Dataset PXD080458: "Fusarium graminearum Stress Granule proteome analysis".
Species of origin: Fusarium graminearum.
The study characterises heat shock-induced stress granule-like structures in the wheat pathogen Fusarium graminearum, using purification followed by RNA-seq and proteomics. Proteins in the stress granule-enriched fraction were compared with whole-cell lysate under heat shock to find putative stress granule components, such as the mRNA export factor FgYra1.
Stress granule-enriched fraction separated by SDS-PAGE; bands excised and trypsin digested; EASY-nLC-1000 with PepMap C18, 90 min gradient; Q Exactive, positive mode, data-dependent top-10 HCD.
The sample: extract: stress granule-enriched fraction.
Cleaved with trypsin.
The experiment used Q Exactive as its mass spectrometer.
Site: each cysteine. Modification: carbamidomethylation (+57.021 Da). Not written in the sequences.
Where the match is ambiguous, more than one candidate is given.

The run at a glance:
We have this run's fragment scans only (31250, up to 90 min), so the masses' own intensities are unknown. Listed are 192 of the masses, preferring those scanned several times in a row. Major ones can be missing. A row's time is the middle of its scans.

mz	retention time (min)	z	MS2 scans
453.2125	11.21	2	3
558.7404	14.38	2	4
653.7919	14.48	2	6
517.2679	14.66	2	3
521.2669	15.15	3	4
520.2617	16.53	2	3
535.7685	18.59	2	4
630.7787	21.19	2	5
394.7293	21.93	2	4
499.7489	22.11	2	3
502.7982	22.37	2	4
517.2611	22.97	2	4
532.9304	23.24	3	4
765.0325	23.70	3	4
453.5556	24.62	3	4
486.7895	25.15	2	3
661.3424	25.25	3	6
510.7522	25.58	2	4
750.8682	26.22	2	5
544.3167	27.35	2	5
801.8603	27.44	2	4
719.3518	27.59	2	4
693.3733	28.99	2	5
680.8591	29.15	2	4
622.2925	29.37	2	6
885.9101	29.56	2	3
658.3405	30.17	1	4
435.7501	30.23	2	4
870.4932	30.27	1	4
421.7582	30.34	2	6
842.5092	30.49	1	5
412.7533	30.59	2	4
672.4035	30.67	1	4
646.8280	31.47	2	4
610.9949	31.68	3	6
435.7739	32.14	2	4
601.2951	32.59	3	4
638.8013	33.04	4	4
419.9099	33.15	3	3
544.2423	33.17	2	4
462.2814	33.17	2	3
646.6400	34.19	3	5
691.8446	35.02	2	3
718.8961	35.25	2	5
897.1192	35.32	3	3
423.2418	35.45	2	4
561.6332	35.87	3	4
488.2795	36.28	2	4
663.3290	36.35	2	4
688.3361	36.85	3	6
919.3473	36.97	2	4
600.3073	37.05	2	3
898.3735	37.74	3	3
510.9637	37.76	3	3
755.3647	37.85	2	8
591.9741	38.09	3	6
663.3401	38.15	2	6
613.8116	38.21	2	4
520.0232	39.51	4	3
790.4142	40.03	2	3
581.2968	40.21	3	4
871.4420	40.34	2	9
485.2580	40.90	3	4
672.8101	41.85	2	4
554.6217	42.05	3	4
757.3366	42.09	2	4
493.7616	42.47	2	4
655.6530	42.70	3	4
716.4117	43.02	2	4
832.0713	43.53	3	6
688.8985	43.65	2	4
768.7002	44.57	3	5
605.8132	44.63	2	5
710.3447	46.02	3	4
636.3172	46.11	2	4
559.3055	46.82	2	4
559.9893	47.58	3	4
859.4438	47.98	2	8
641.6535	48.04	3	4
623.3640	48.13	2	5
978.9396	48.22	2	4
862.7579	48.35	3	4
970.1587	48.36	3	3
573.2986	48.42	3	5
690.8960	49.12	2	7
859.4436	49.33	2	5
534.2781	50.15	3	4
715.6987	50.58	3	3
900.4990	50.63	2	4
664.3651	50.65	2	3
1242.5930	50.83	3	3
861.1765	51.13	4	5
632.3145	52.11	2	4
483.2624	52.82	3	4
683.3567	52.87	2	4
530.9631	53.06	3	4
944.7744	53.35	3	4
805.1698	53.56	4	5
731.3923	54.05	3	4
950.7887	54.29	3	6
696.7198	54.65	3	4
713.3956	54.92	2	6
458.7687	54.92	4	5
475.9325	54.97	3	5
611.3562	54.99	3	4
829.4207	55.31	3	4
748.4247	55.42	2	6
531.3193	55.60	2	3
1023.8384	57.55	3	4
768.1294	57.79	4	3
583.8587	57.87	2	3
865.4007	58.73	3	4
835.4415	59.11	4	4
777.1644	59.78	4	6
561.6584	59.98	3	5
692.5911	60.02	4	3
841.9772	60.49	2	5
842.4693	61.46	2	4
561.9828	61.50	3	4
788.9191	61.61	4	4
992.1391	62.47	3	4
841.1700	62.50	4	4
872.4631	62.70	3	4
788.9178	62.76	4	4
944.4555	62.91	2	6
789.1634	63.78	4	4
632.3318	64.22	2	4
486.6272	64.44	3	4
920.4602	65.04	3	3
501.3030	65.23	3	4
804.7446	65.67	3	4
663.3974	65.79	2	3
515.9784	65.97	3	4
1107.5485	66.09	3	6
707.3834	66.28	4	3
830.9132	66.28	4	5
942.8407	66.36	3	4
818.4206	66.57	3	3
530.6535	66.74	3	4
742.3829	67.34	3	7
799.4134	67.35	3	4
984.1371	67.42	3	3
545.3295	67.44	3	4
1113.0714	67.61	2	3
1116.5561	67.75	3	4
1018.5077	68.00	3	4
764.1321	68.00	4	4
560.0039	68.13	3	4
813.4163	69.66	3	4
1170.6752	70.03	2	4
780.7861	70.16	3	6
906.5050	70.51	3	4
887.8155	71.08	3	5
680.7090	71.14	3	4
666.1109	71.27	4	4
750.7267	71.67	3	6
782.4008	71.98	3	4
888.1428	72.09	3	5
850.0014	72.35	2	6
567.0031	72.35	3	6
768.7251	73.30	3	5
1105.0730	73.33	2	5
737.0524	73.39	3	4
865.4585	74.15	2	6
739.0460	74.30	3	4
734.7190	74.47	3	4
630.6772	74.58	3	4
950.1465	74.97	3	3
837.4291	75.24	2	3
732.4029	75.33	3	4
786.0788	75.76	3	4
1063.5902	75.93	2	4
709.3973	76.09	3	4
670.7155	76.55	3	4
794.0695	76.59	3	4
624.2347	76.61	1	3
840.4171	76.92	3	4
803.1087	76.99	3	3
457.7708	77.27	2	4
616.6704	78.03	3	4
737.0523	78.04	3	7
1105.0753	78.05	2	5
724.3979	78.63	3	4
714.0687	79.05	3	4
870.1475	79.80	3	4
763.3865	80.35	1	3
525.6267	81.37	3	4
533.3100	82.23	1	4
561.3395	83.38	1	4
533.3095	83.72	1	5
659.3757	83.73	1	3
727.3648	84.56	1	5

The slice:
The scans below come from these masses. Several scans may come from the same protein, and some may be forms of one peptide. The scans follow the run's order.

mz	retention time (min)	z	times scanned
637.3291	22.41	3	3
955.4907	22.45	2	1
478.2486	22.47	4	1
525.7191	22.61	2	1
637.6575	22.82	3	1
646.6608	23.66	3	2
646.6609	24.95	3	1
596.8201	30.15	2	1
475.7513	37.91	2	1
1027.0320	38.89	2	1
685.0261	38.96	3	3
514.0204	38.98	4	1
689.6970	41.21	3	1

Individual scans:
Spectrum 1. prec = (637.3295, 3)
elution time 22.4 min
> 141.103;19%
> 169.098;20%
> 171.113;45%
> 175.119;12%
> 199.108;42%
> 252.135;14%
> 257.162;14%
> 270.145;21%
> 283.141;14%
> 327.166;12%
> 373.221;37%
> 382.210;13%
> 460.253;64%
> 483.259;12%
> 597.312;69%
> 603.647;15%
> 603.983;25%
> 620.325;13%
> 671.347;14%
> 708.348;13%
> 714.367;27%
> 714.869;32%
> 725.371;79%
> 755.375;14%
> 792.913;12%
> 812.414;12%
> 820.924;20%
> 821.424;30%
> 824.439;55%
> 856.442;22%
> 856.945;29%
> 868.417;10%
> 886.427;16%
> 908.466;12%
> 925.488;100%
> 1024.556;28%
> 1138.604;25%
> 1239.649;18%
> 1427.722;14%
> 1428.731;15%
Peak labels: {"internal-PA-CO": 141.103, "internal-PA": 169.098, "a2": 171.113, "y1": 175.119, "b2": 199.108, "b3-H2O": 252.135, "b3": 270.145, "internal-PAGG": 283.141, "b4": 327.166, "y3": 373.221, "internal-PAGGV": 382.210, "y4": 460.253, "b6": 483.259, "y5": 597.312, "y18+++": 603.647, "y18+++ isotope": 603.983, "y11++": 620.325, "y6-NH3": 708.348, "y13++": 714.367, "y13++ isotope": 714.869, "y6": 725.371, "y16-NH3++": 812.414, "y16++": 820.924, "y16++ isotope": 821.424, "y7": 824.439, "y17++": 856.442, "y17++ isotope": 856.945, "b10": 886.427, "y8-NH3": 908.466, "y8": 925.488, "y9": 1024.556, "y10": 1138.604, "y11": 1239.649, "y13": 1427.722, "y13 isotope": 1428.731}
Assignment: TPAGGVSTTNVTVQHSPTR (confidence 99%)
From: Inorganic pyrophosphatase (FGRAMPH1_01T01267, A0A1C3YI53, Gibberella zeae)

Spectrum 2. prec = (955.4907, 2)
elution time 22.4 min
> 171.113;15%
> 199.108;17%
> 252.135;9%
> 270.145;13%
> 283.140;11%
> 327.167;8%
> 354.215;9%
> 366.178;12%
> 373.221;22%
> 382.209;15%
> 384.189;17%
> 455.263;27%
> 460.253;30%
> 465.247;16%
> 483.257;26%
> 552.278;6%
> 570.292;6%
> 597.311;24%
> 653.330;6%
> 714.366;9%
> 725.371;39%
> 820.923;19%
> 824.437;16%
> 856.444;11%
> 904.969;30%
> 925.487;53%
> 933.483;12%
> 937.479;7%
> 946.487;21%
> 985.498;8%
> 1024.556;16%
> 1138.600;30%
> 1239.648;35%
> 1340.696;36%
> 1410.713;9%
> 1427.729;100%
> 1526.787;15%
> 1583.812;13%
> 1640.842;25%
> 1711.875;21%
The same neutral mass as scan 1, in a different charge state and at about the same time. Shared peaks include that scan's y8, y9, y10, y11, y13, y13++, y16++ and y17++.
Peak labels: {"a2": 171.113, "b2": 199.108, "b3-H2O": 252.135, "b3": 270.145, "internal-PAGG": 283.140, "b4": 327.167, "b5-H2O": 366.178, "y3": 373.221, "internal-PAGGV": 382.209, "b5": 384.189, "a6": 455.263, "y4": 460.253, "b6-H2O": 465.247, "b6": 483.257, "b7-H2O": 552.278, "b7": 570.292, "y5": 597.311, "b8-H2O": 653.330, "y13++": 714.366, "y6": 725.371, "y16++": 820.923, "y7": 824.437, "y17++": 856.444, "y18++": 904.969, "y8": 925.487, "precursor-H2O++": 946.487, "b11": 985.498, "y9": 1024.556, "y10": 1138.600, "y11": 1239.648, "y12": 1340.696, "y13-NH3": 1410.713, "y13": 1427.729, "y14": 1526.787, "y15": 1583.812, "y16": 1640.842, "y17": 1711.875}
Assignment: TPAGGVSTTNVTVQHSPTR (confidence 99%)
From: Inorganic pyrophosphatase (FGRAMPH1_01T01267, A0A1C3YI53, Gibberella zeae)

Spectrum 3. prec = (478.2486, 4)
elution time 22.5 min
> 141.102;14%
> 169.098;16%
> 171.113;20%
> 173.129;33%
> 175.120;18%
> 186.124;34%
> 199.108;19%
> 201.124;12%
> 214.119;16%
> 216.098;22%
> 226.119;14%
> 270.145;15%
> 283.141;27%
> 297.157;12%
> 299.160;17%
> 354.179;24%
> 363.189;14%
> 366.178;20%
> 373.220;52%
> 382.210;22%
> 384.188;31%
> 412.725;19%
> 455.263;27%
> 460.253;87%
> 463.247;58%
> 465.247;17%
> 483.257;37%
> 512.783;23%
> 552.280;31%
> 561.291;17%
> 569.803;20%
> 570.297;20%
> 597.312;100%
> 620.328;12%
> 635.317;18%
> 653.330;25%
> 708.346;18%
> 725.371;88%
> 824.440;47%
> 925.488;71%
Same neutral mass as scan 1, at another charge and at about the same time. Shared peaks include scan 1's y1, y3, y4, y5, y6, y7, y8 and y11++.
Peak labels: {"internal-PA-CO": 141.102, "internal-PA": 169.098, "a2": 171.113, "internal-VT-CO": 173.129, "y1": 175.120, "internal-NV-CO": 186.124, "b2": 199.108, "internal-VT": 201.124, "internal-NV": 214.119, "internal-TN": 216.098, "internal-PAG": 226.119, "b3": 270.145, "internal-PAGG": 283.141, "y5++": 299.160, "y6++": 363.189, "b5-H2O": 366.178, "y3": 373.220, "internal-PAGGV": 382.210, "b5": 384.188, "y7++": 412.725, "a6": 455.263, "y4": 460.253, "y8++": 463.247, "b6-H2O": 465.247, "b6": 483.257, "y9++": 512.783, "b7-H2O": 552.280, "y10-NH3++": 561.291, "y10++": 569.803, "y5": 597.312, "y11++": 620.328, "b8-H2O": 653.330, "y6-NH3": 708.346, "y6": 725.371, "y7": 824.440, "y8": 925.488}
Assignment: TPAGGVSTTNVTVQHSPTR (confidence 99%)
From: Inorganic pyrophosphatase (FGRAMPH1_01T01267, A0A1C3YI53, Gibberella zeae)

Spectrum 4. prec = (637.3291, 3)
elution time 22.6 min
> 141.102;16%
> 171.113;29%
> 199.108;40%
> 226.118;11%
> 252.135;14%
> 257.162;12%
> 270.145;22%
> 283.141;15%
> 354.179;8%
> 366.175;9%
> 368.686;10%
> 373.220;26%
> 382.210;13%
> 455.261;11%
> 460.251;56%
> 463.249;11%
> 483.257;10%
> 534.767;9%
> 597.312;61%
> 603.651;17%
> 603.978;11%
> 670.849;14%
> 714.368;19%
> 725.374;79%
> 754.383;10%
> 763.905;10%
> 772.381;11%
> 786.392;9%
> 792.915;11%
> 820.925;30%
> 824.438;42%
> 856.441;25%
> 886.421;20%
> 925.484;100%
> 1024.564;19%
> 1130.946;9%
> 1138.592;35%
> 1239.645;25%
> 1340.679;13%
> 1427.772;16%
The same neutral mass as scan 3, in a different charge state and at about the same time. The peaks in common include scan 3's b6, y3, y4, y5, y6, y7, y8 and y8++.
Peak labels: {"a2": 171.113, "b2": 199.108, "internal-PAG": 226.118, "b3-H2O": 252.135, "b3": 270.145, "internal-PAGG": 283.141, "y6-H2O++": 354.179, "b5-H2O": 366.175, "y3": 373.220, "internal-PAGGV": 382.210, "a6": 455.261, "y4": 460.251, "y8++": 463.249, "b6": 483.257, "y5": 597.312, "y18+++": 603.651, "y12++": 670.849, "y13++": 714.368, "y6": 725.374, "b9-H2O": 754.383, "y14++": 763.905, "b9": 772.381, "y16++": 820.925, "y7": 824.438, "y17++": 856.441, "b10": 886.421, "y8": 925.484, "y9": 1024.564, "y10": 1138.592, "y11": 1239.645, "y12": 1340.679}
Assignment: TPAGGVSTTNVTVQHSPTR (confidence 99%)
From: Inorganic pyrophosphatase (FGRAMPH1_01T01267, A0A1C3YI53, Gibberella zeae)

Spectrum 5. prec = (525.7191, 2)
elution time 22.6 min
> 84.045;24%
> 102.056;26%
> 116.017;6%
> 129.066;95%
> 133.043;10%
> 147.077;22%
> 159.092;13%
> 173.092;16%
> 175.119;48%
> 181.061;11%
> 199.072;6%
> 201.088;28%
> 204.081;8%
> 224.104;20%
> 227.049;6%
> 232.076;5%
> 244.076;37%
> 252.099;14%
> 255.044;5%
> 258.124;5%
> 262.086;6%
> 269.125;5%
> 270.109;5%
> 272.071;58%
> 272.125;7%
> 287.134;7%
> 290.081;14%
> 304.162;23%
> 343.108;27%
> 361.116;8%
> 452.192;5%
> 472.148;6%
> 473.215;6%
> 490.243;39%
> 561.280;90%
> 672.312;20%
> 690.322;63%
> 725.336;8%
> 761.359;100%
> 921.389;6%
Peak labels: {"immonium E-H2O": 84.045, "a1": 102.056, "immonium C(cam)": 133.043, "immonium W": 159.092, "internal-AE-CO": 173.092, "y1": 175.119, "internal-AE": 201.088, "internal-CA-CO": 204.081, "internal-CA": 232.076, "internal-AW": 258.124, "a2": 262.086, "b2-H2O": 272.071, "internal-AEA": 272.125, "y2-NH3": 287.134, "b2": 290.081, "y2": 304.162, "b3-H2O": 343.108, "b3": 361.116, "y7-H2O++": 452.192, "b4-H2O": 472.148, "y3-NH3": 473.215, "y3": 490.243, "y4": 561.280, "y5-H2O": 672.312, "y5": 690.322, "y6": 761.359, "y7": 921.389}
Assignment: ECAEAWER (confidence 99%)
From: Inorganic pyrophosphatase (FGRAMPH1_01T01267, A0A1C3YI53, Gibberella zeae)

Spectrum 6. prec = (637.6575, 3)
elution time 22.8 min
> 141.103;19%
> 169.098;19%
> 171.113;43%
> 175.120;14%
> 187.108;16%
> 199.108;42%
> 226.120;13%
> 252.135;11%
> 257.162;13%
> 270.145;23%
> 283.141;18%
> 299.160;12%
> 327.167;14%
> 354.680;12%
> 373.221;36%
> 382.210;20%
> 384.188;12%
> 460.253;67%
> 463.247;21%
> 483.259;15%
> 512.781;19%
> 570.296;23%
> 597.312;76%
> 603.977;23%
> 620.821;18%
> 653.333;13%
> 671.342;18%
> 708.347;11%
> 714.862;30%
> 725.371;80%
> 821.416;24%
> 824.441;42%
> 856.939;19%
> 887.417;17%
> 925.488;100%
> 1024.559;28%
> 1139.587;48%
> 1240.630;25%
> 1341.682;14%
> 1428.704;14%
Relative to scan 2, the neutral mass is about 0.98 Da heavier. The peaks in common include scan 2's b7, y3, y4, y5, y6, y7, y8 and y9. Shifted by that mass, divided by the ion's charge: scan 2's y10 to 1139.587, y11 to 1240.630, y12 to 1341.682, y13 to 1428.704, y13++ to 714.862.
Peak labels: {"internal-PA-CO": 141.103, "internal-PA": 169.098, "a2": 171.113, "y1": 175.120, "internal-VS": 187.108, "b2": 199.108, "internal-PAG": 226.120, "b3-H2O": 252.135, "b3": 270.145, "internal-PAGG": 283.141, "y5++": 299.160, "b4": 327.167, "y6-NH3++": 354.680, "y3": 373.221, "internal-PAGGV": 382.210, "b5": 384.188, "y4": 460.253, "y8++": 463.247, "b6": 483.259, "y9++": 512.781, "b7": 570.296, "y5": 597.312, "y18+++": 603.977, "y11++": 620.821, "b8-H2O": 653.333, "b8": 671.342, "y6-NH3": 708.347, "y13++": 714.862, "y6": 725.371, "y16++": 821.416, "y7": 824.441, "y17++": 856.939, "b10": 887.417, "y8": 925.488, "y9": 1024.559, "y10": 1139.587, "y11": 1240.630, "y12": 1341.682, "y13": 1428.704}
Assignment: TPAGGVSTTN(+0.98)VTVQHSPTR (confidence 95%)
From: Inorganic pyrophosphatase (FGRAMPH1_01T01267, A0A1C3YI53, Gibberella zeae)

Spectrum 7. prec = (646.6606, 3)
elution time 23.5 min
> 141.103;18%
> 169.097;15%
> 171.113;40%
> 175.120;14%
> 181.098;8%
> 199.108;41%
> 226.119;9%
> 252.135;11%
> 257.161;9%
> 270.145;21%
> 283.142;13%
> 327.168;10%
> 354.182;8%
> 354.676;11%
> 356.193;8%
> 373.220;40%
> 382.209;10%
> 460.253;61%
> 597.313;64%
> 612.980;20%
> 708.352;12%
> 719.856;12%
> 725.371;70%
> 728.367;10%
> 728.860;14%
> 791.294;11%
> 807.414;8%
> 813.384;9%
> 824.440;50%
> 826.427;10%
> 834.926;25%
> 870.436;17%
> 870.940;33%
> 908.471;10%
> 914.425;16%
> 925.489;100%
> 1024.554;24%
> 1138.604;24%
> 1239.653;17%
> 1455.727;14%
Relative to scan 2, the neutral mass is about 27.99 Da heavier. Shared peaks include scan 2's y4, y5, y6, y7, y8, y9, y10 and y11. Moved by the same mass, divided by the ion's charge: scan 2's y13 to 1455.727, y13++ to 728.367, y16++ to 834.926, y17++ to 870.436.
Peak labels: {"internal-PA-CO": 141.103, "internal-PA": 169.097, "a2": 171.113, "y1": 175.120, "b2-H2O": 181.098, "b2": 199.108, "internal-PAG": 226.119, "b3-H2O": 252.135, "b3": 270.145, "internal-PAGG": 283.142, "b4": 327.168, "y6-H2O++": 354.182, "y6-NH3++": 354.676, "y3-NH3": 356.193, "y3": 373.220, "internal-PAGGV": 382.209, "y4": 460.253, "y5": 597.313, "y18+++": 612.980, "y6-NH3": 708.352, "y13-NH3++": 719.856, "y6": 725.371, "y13++": 728.367, "y7-NH3": 807.414, "y7": 824.440, "y16++": 834.926, "y17++": 870.436, "y17++ isotope": 870.940, "b10": 914.425, "y8": 925.489, "y9": 1024.554, "y10": 1138.604, "y11": 1239.653, "y13": 1455.727}
Assignment: TPAGGVS(+27.99)TTNVTVQHSPTR (confidence 65%); or TPAGGVST(+27.99)TNVTVQHSPTR (confidence 20%); or something unlisted (confidence 15%)
These differ only in where the modification sits.
From: Inorganic pyrophosphatase (FGRAMPH1_01T01267, A0A1C3YI53, Gibberella zeae)

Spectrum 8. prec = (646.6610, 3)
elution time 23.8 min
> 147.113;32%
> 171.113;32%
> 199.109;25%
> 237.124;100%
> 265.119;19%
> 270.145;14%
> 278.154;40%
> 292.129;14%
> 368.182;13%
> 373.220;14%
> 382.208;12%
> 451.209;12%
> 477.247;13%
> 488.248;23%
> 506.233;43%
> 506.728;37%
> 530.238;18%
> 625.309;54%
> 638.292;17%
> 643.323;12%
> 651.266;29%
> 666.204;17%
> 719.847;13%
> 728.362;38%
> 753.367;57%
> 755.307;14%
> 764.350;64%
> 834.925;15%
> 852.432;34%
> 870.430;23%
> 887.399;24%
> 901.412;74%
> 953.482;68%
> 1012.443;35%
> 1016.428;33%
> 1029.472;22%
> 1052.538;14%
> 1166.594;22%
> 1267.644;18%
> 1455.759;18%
Compared with scan 2, the neutral mass is about 27.99 Da heavier. The peaks in common include scan 2's b2, b3 and y3. Shifted by that mass: scan 2's y4 to 488.248, y5 to 625.309, y6 to 753.367, y7 to 852.432, y8 to 953.482.
Peak labels: {"a2": 171.113, "b2": 199.109, "b3": 270.145, "y6-H2O++": 368.182, "y3": 373.220, "internal-PAGGV": 382.208, "y8++": 477.247, "y4": 488.248, "y5": 625.309, "y13-NH3++": 719.847, "y13++": 728.362, "y6": 753.367, "y16++": 834.925, "y7": 852.432, "y17++": 870.430, "y8": 953.482, "y9": 1052.538, "y10": 1166.594, "y11": 1267.644}
Assignment: TPAGGVSTTNVTVQHS(+27.99)PTR (confidence 90%)
From: Inorganic pyrophosphatase (FGRAMPH1_01T01267, A0A1C3YI53, Gibberella zeae)

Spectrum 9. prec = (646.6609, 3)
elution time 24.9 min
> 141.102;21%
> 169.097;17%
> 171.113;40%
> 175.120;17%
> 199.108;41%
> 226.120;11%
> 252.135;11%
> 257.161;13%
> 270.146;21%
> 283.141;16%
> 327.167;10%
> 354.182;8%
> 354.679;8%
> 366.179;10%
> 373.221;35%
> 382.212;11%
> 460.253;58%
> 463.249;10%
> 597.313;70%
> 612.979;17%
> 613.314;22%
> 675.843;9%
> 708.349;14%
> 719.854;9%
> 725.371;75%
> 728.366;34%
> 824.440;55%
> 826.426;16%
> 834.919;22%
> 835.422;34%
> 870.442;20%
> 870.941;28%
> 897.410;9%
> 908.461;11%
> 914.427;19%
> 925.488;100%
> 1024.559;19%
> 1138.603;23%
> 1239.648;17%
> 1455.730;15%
The same precursor as scan 8. A modification may sit on another residue here, which would move the fragments between the two sites. Recurring here: scan 8's b2, b3, y3, y13++, y16++ and y17++.
Peak labels: {"internal-PA-CO": 141.102, "internal-PA": 169.097, "a2": 171.113, "y1": 175.120, "b2": 199.108, "internal-PAG": 226.120, "b3-H2O": 252.135, "b3": 270.146, "internal-PAGG": 283.141, "b4": 327.167, "y6-H2O++": 354.182, "y6-NH3++": 354.679, "b5-H2O": 366.179, "y3": 373.221, "internal-PAGGV": 382.212, "y4": 460.253, "y8++": 463.249, "y5": 597.313, "y18+++": 612.979, "y18+++ isotope": 613.314, "y6-NH3": 708.349, "y13-NH3++": 719.854, "y6": 725.371, "y13++": 728.366, "y7": 824.440, "y16++": 834.919, "y16++ isotope": 835.422, "y17++": 870.442, "y17++ isotope": 870.941, "y8-NH3": 908.461, "b10": 914.427, "y8": 925.488, "y9": 1024.559, "y10": 1138.603, "y11": 1239.648, "y13": 1455.730}
Assignment: TPAGGVS(+27.99)TTNVTVQHSPTR (confidence 65%); or TPAGGVST(+27.99)TNVTVQHSPTR (confidence 20%)
These differ only in where the modification sits.
From: Inorganic pyrophosphatase (FGRAMPH1_01T01267, A0A1C3YI53, Gibberella zeae)

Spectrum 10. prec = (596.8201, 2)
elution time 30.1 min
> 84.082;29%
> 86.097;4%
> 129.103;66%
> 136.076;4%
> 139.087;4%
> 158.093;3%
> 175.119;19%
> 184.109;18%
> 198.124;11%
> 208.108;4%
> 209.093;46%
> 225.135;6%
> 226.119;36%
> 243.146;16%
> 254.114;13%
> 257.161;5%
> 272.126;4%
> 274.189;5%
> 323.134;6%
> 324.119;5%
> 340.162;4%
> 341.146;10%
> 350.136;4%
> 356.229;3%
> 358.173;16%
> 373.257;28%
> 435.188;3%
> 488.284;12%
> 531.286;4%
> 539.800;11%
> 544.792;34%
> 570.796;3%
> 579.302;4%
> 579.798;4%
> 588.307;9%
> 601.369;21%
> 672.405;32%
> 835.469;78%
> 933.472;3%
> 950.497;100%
Peak labels: {"immonium K-NH3": 84.082, "immonium L/I": 86.097, "immonium Y": 136.076, "y1-NH3": 158.093, "y1": 175.119, "b2-H2O": 225.135, "b2-NH3": 226.119, "b2": 243.146, "y2-NH3": 257.161, "y2": 274.189, "b3-H2O": 340.162, "b3-NH3": 341.146, "internal-DYA": 350.136, "y3-NH3": 356.229, "b3": 358.173, "y3": 373.257, "y4": 488.284, "y9-NH3++": 531.286, "y9++": 539.800, "precursor-NH3++": 588.307, "y5": 601.369, "y6": 672.405, "y7": 835.469, "y8-NH3": 933.472, "y8": 950.497}
Assignment: NKDYALDVVR (confidence 99%)
From: Inorganic pyrophosphatase (FGRAMPH1_01T01267, A0A1C3YI53, Gibberella zeae)

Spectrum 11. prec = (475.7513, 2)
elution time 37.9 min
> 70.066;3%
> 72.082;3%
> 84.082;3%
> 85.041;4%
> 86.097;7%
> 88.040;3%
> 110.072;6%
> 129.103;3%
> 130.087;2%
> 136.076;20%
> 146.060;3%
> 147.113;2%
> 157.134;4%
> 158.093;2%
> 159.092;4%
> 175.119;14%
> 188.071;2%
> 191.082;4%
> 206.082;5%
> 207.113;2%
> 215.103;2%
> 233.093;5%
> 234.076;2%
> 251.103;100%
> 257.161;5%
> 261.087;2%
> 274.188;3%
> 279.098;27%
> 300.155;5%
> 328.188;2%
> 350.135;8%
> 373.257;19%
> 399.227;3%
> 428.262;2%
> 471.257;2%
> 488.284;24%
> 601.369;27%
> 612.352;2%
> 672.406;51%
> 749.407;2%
Compared with scan 10, this peptide measures about 242.14 Da lighter. Shared peaks include scan 10's y1, y2, y3, y4, y5 and y6.
Peak labels: {"immonium V": 72.082, "immonium L/I": 86.097, "a1": 88.040, "immonium Y": 136.076, "y1-NH3": 158.093, "y1": 175.119, "internal-DV": 215.103, "a2": 251.103, "y2-NH3": 257.161, "b2-H2O": 261.087, "y2": 274.188, "b2": 279.098, "internal-ALD": 300.155, "internal-LDV": 328.188, "b3": 350.135, "y3": 373.257, "internal-ALDV": 399.227, "y4-NH3": 471.257, "y4": 488.284, "y5": 601.369, "y6": 672.406}
Assignment: DYALDVVR (confidence 99%)
From: Inorganic pyrophosphatase (FGRAMPH1_01T01267, A0A1C3YI53, Gibberella zeae)

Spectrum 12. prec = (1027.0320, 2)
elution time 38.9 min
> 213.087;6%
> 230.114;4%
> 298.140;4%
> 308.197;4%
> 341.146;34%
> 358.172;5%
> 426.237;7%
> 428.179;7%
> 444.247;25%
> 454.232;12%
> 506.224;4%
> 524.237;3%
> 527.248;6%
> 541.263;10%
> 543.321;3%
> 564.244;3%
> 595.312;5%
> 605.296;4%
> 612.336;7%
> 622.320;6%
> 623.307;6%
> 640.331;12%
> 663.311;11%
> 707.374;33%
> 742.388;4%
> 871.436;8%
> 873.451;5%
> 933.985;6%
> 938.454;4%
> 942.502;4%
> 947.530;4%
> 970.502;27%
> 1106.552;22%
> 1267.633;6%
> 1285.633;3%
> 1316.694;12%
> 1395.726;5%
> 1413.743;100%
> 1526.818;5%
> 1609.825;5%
Peak labels: {"internal-PD": 213.087, "internal-PAE": 298.140, "internal-LPP": 308.197, "internal-PDQ": 341.146, "y4-H2O": 426.237, "internal-SPDQ": 428.179, "y4": 444.247, "internal-PDQL": 454.232, "b5": 527.248, "internal-PAHEE": 564.244, "a6": 612.336, "b6-H2O": 622.320, "b6-NH3": 623.307, "b6": 640.331, "internal-PAHEEV": 663.311, "y13++": 707.374, "y17++": 933.985, "y8": 938.454, "b9": 947.530, "y10": 1106.552, "y12": 1316.694, "y13-H2O": 1395.726, "y13": 1413.743, "y14": 1526.818, "b15": 1609.825}
Assignment: VSPDQLPPLPAHEEVPAEK (confidence 90%)
From: Inorganic pyrophosphatase (FGRAMPH1_01T01267, A0A1C3YI53, Gibberella zeae)

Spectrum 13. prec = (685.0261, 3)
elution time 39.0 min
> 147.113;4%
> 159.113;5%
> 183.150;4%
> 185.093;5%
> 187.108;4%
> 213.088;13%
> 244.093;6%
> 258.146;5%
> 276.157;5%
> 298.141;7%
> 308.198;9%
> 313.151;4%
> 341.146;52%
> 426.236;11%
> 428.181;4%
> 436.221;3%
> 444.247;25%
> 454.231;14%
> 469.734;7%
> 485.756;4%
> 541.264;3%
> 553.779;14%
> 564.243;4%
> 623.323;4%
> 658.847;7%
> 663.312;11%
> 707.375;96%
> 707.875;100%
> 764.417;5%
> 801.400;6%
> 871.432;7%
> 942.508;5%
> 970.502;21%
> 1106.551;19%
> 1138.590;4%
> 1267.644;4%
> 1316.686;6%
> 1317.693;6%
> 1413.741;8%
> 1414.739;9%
The same neutral mass as scan 12, in a different charge state and at about the same time. Shared peaks include scan 12's y4, y10, y12, y13 and y13++.
Peak labels: {"y1": 147.113, "a2": 159.113, "internal-SP": 185.093, "b2": 187.108, "internal-PD": 213.088, "internal-DQ": 244.093, "y2-H2O": 258.146, "y2": 276.157, "internal-PAE": 298.141, "internal-LPP": 308.198, "internal-PDQ": 341.146, "y4-H2O": 426.236, "internal-SPDQ": 428.181, "y4": 444.247, "internal-PDQL": 454.231, "y8++": 469.734, "y10++": 553.779, "internal-PAHEE": 564.243, "y12++": 658.847, "internal-PAHEEV": 663.312, "y13++": 707.375, "y13++ isotope": 707.875, "y7": 801.400, "y10": 1106.551, "y12": 1316.686, "y12 isotope": 1317.693, "y13": 1413.741, "y13 isotope": 1414.739}
Assignment: VSPDQLPPLPAHEEVPAEK (confidence 99%)
From: Inorganic pyrophosphatase (FGRAMPH1_01T01267, A0A1C3YI53, Gibberella zeae)

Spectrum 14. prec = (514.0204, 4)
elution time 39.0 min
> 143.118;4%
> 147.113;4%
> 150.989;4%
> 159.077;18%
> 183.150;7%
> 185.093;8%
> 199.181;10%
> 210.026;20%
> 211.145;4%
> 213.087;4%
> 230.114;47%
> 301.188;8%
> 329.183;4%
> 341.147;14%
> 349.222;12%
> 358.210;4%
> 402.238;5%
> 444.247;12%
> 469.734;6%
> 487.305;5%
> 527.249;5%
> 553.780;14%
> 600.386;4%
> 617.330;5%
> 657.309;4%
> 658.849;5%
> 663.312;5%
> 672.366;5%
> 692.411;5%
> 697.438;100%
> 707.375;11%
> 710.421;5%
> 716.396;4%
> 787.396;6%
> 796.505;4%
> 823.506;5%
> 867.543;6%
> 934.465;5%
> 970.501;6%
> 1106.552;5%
Same neutral mass as scan 12, in a different charge state and at about the same time. Recurring here: scan 12's b5, y4, y10 and y13++.
Peak labels: {"y1": 147.113, "y3-H2O": 329.183, "y4": 444.247, "y8++": 469.734, "b5": 527.249, "y10++": 553.780, "y12++": 658.849, "y13++": 707.375, "y10": 1106.552}
Assignment: VSPDQLPPLPAHEEVPAEK (confidence 90%)
From: Inorganic pyrophosphatase (FGRAMPH1_01T01267, A0A1C3YI53, Gibberella zeae)

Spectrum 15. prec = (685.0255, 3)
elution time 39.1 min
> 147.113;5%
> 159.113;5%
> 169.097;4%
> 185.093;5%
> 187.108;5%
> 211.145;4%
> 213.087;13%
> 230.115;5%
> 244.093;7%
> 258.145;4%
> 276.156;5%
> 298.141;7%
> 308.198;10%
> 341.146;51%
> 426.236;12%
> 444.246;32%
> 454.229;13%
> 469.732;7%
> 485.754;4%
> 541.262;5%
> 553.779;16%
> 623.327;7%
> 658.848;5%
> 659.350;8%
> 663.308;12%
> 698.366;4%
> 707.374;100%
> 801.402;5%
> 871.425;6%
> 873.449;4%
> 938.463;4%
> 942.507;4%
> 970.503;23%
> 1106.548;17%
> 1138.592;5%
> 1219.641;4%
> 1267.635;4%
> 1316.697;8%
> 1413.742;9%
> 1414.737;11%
Same precursor as scan 13 and at about the same time. Recurring here: that scan's y7, y8++, y10, y10++, y12, y12++, y13 and y13++.
Peak labels: {"y1": 147.113, "a2": 159.113, "b2-H2O": 169.097, "internal-SP": 185.093, "b2": 187.108, "internal-LP": 211.145, "internal-PD": 213.087, "internal-DQ": 244.093, "y2-H2O": 258.145, "y2": 276.156, "internal-PAE": 298.141, "internal-LPP": 308.198, "internal-PDQ": 341.146, "y4-H2O": 426.236, "y4": 444.246, "internal-PDQL": 454.229, "y8++": 469.732, "y10++": 553.779, "y12++": 658.848, "internal-PAHEEV": 663.308, "y13-H2O++": 698.366, "y13++": 707.374, "y7": 801.402, "y8": 938.463, "y10": 1106.548, "y11": 1219.641, "y12": 1316.697, "y13": 1413.742, "y13 isotope": 1414.737}
Assignment: VSPDQLPPLPAHEEVPAEK (confidence 99%)
From: Inorganic pyrophosphatase (FGRAMPH1_01T01267, A0A1C3YI53, Gibberella zeae)

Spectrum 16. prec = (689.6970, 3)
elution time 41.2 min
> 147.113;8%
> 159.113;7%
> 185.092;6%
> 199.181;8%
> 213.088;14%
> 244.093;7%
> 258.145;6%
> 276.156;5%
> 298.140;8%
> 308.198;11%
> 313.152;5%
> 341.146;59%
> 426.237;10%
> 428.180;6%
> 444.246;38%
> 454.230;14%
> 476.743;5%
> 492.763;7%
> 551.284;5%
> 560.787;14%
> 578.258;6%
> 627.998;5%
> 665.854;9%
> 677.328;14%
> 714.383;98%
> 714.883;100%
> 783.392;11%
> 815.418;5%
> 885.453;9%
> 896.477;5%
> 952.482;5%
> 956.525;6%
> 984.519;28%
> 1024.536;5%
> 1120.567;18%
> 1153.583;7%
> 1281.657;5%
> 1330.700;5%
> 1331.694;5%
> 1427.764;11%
Peak labels: {"y1": 147.113, "a2": 159.113, "internal-SP": 185.092, "internal-PD": 213.088, "internal-DQ": 244.093, "y2-H2O": 258.145, "y2": 276.156, "internal-PAE": 298.140, "internal-LPP": 308.198, "internal-PDQ": 341.146, "y4-H2O": 426.237, "internal-SPDQ": 428.180, "y4": 444.246, "internal-PDQL": 454.230, "y8++": 476.743, "internal-PDQLP": 551.284, "y10++": 560.787, "internal-PAHEE(+14.02)": 578.258, "y12++": 665.854, "internal-PAHEE(+14.02)V": 677.328, "y13++": 714.383, "y13++ isotope": 714.883, "y7": 815.418, "b17++": 896.477, "y8": 952.482, "y18++": 984.519, "y10": 1120.567, "y12": 1330.700, "y12 isotope": 1331.694, "y13": 1427.764}
Assignment: VSPDQLPPLPAHEE(+14.02)VPAEK (confidence 45%); or VSPDQLPPLPAHE(+14.02)EVPAEK (confidence 45%)
These differ only in where the modification sits.
From: Inorganic pyrophosphatase (FGRAMPH1_01T01267, A0A1C3YI53, Gibberella zeae)

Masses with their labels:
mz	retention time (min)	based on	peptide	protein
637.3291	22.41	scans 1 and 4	TPAGGVSTTNVTVQHSPTR	Inorganic pyrophosphatase (A0A1C3YI53)
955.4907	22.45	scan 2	TPAGGVSTTNVTVQHSPTR	Inorganic pyrophosphatase (A0A1C3YI53)
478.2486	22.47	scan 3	TPAGGVSTTNVTVQHSPTR	Inorganic pyrophosphatase (A0A1C3YI53)
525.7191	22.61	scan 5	ECAEAWER	Inorganic pyrophosphatase (A0A1C3YI53)
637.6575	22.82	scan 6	TPAGGVSTTN(+0.98)VTVQHSPTR	Inorganic pyrophosphatase (A0A1C3YI53)
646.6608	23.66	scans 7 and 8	TPAGGVSTTNVTVQHS(+27.99)PTR	Inorganic pyrophosphatase (A0A1C3YI53)
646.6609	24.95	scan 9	TPAGGVS(+27.99)TTNVTVQHSPTR (site uncertain)	Inorganic pyrophosphatase (A0A1C3YI53)
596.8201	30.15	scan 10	NKDYALDVVR	Inorganic pyrophosphatase (A0A1C3YI53)
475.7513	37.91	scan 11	DYALDVVR	Inorganic pyrophosphatase (A0A1C3YI53)
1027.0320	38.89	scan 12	VSPDQLPPLPAHEEVPAEK	Inorganic pyrophosphatase (A0A1C3YI53)
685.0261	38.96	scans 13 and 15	VSPDQLPPLPAHEEVPAEK	Inorganic pyrophosphatase (A0A1C3YI53)
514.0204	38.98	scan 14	VSPDQLPPLPAHEEVPAEK	Inorganic pyrophosphatase (A0A1C3YI53)
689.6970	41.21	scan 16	VSPDQLPPLPAHEE(+14.02)VPAEK (site uncertain)	Inorganic pyrophosphatase (A0A1C3YI53)

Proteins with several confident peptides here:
- Scans 1, 2, 3, 4, 5, 6, 7, 8, 9, 10, 11, 12, 13, 14, 15 and 16: 5 peptides of Inorganic pyrophosphatase (FGRAMPH1_01T01267, A0A1C3YI53, Gibberella zeae). These scans cover residues 321-338 and 344-381 of its 397 residues.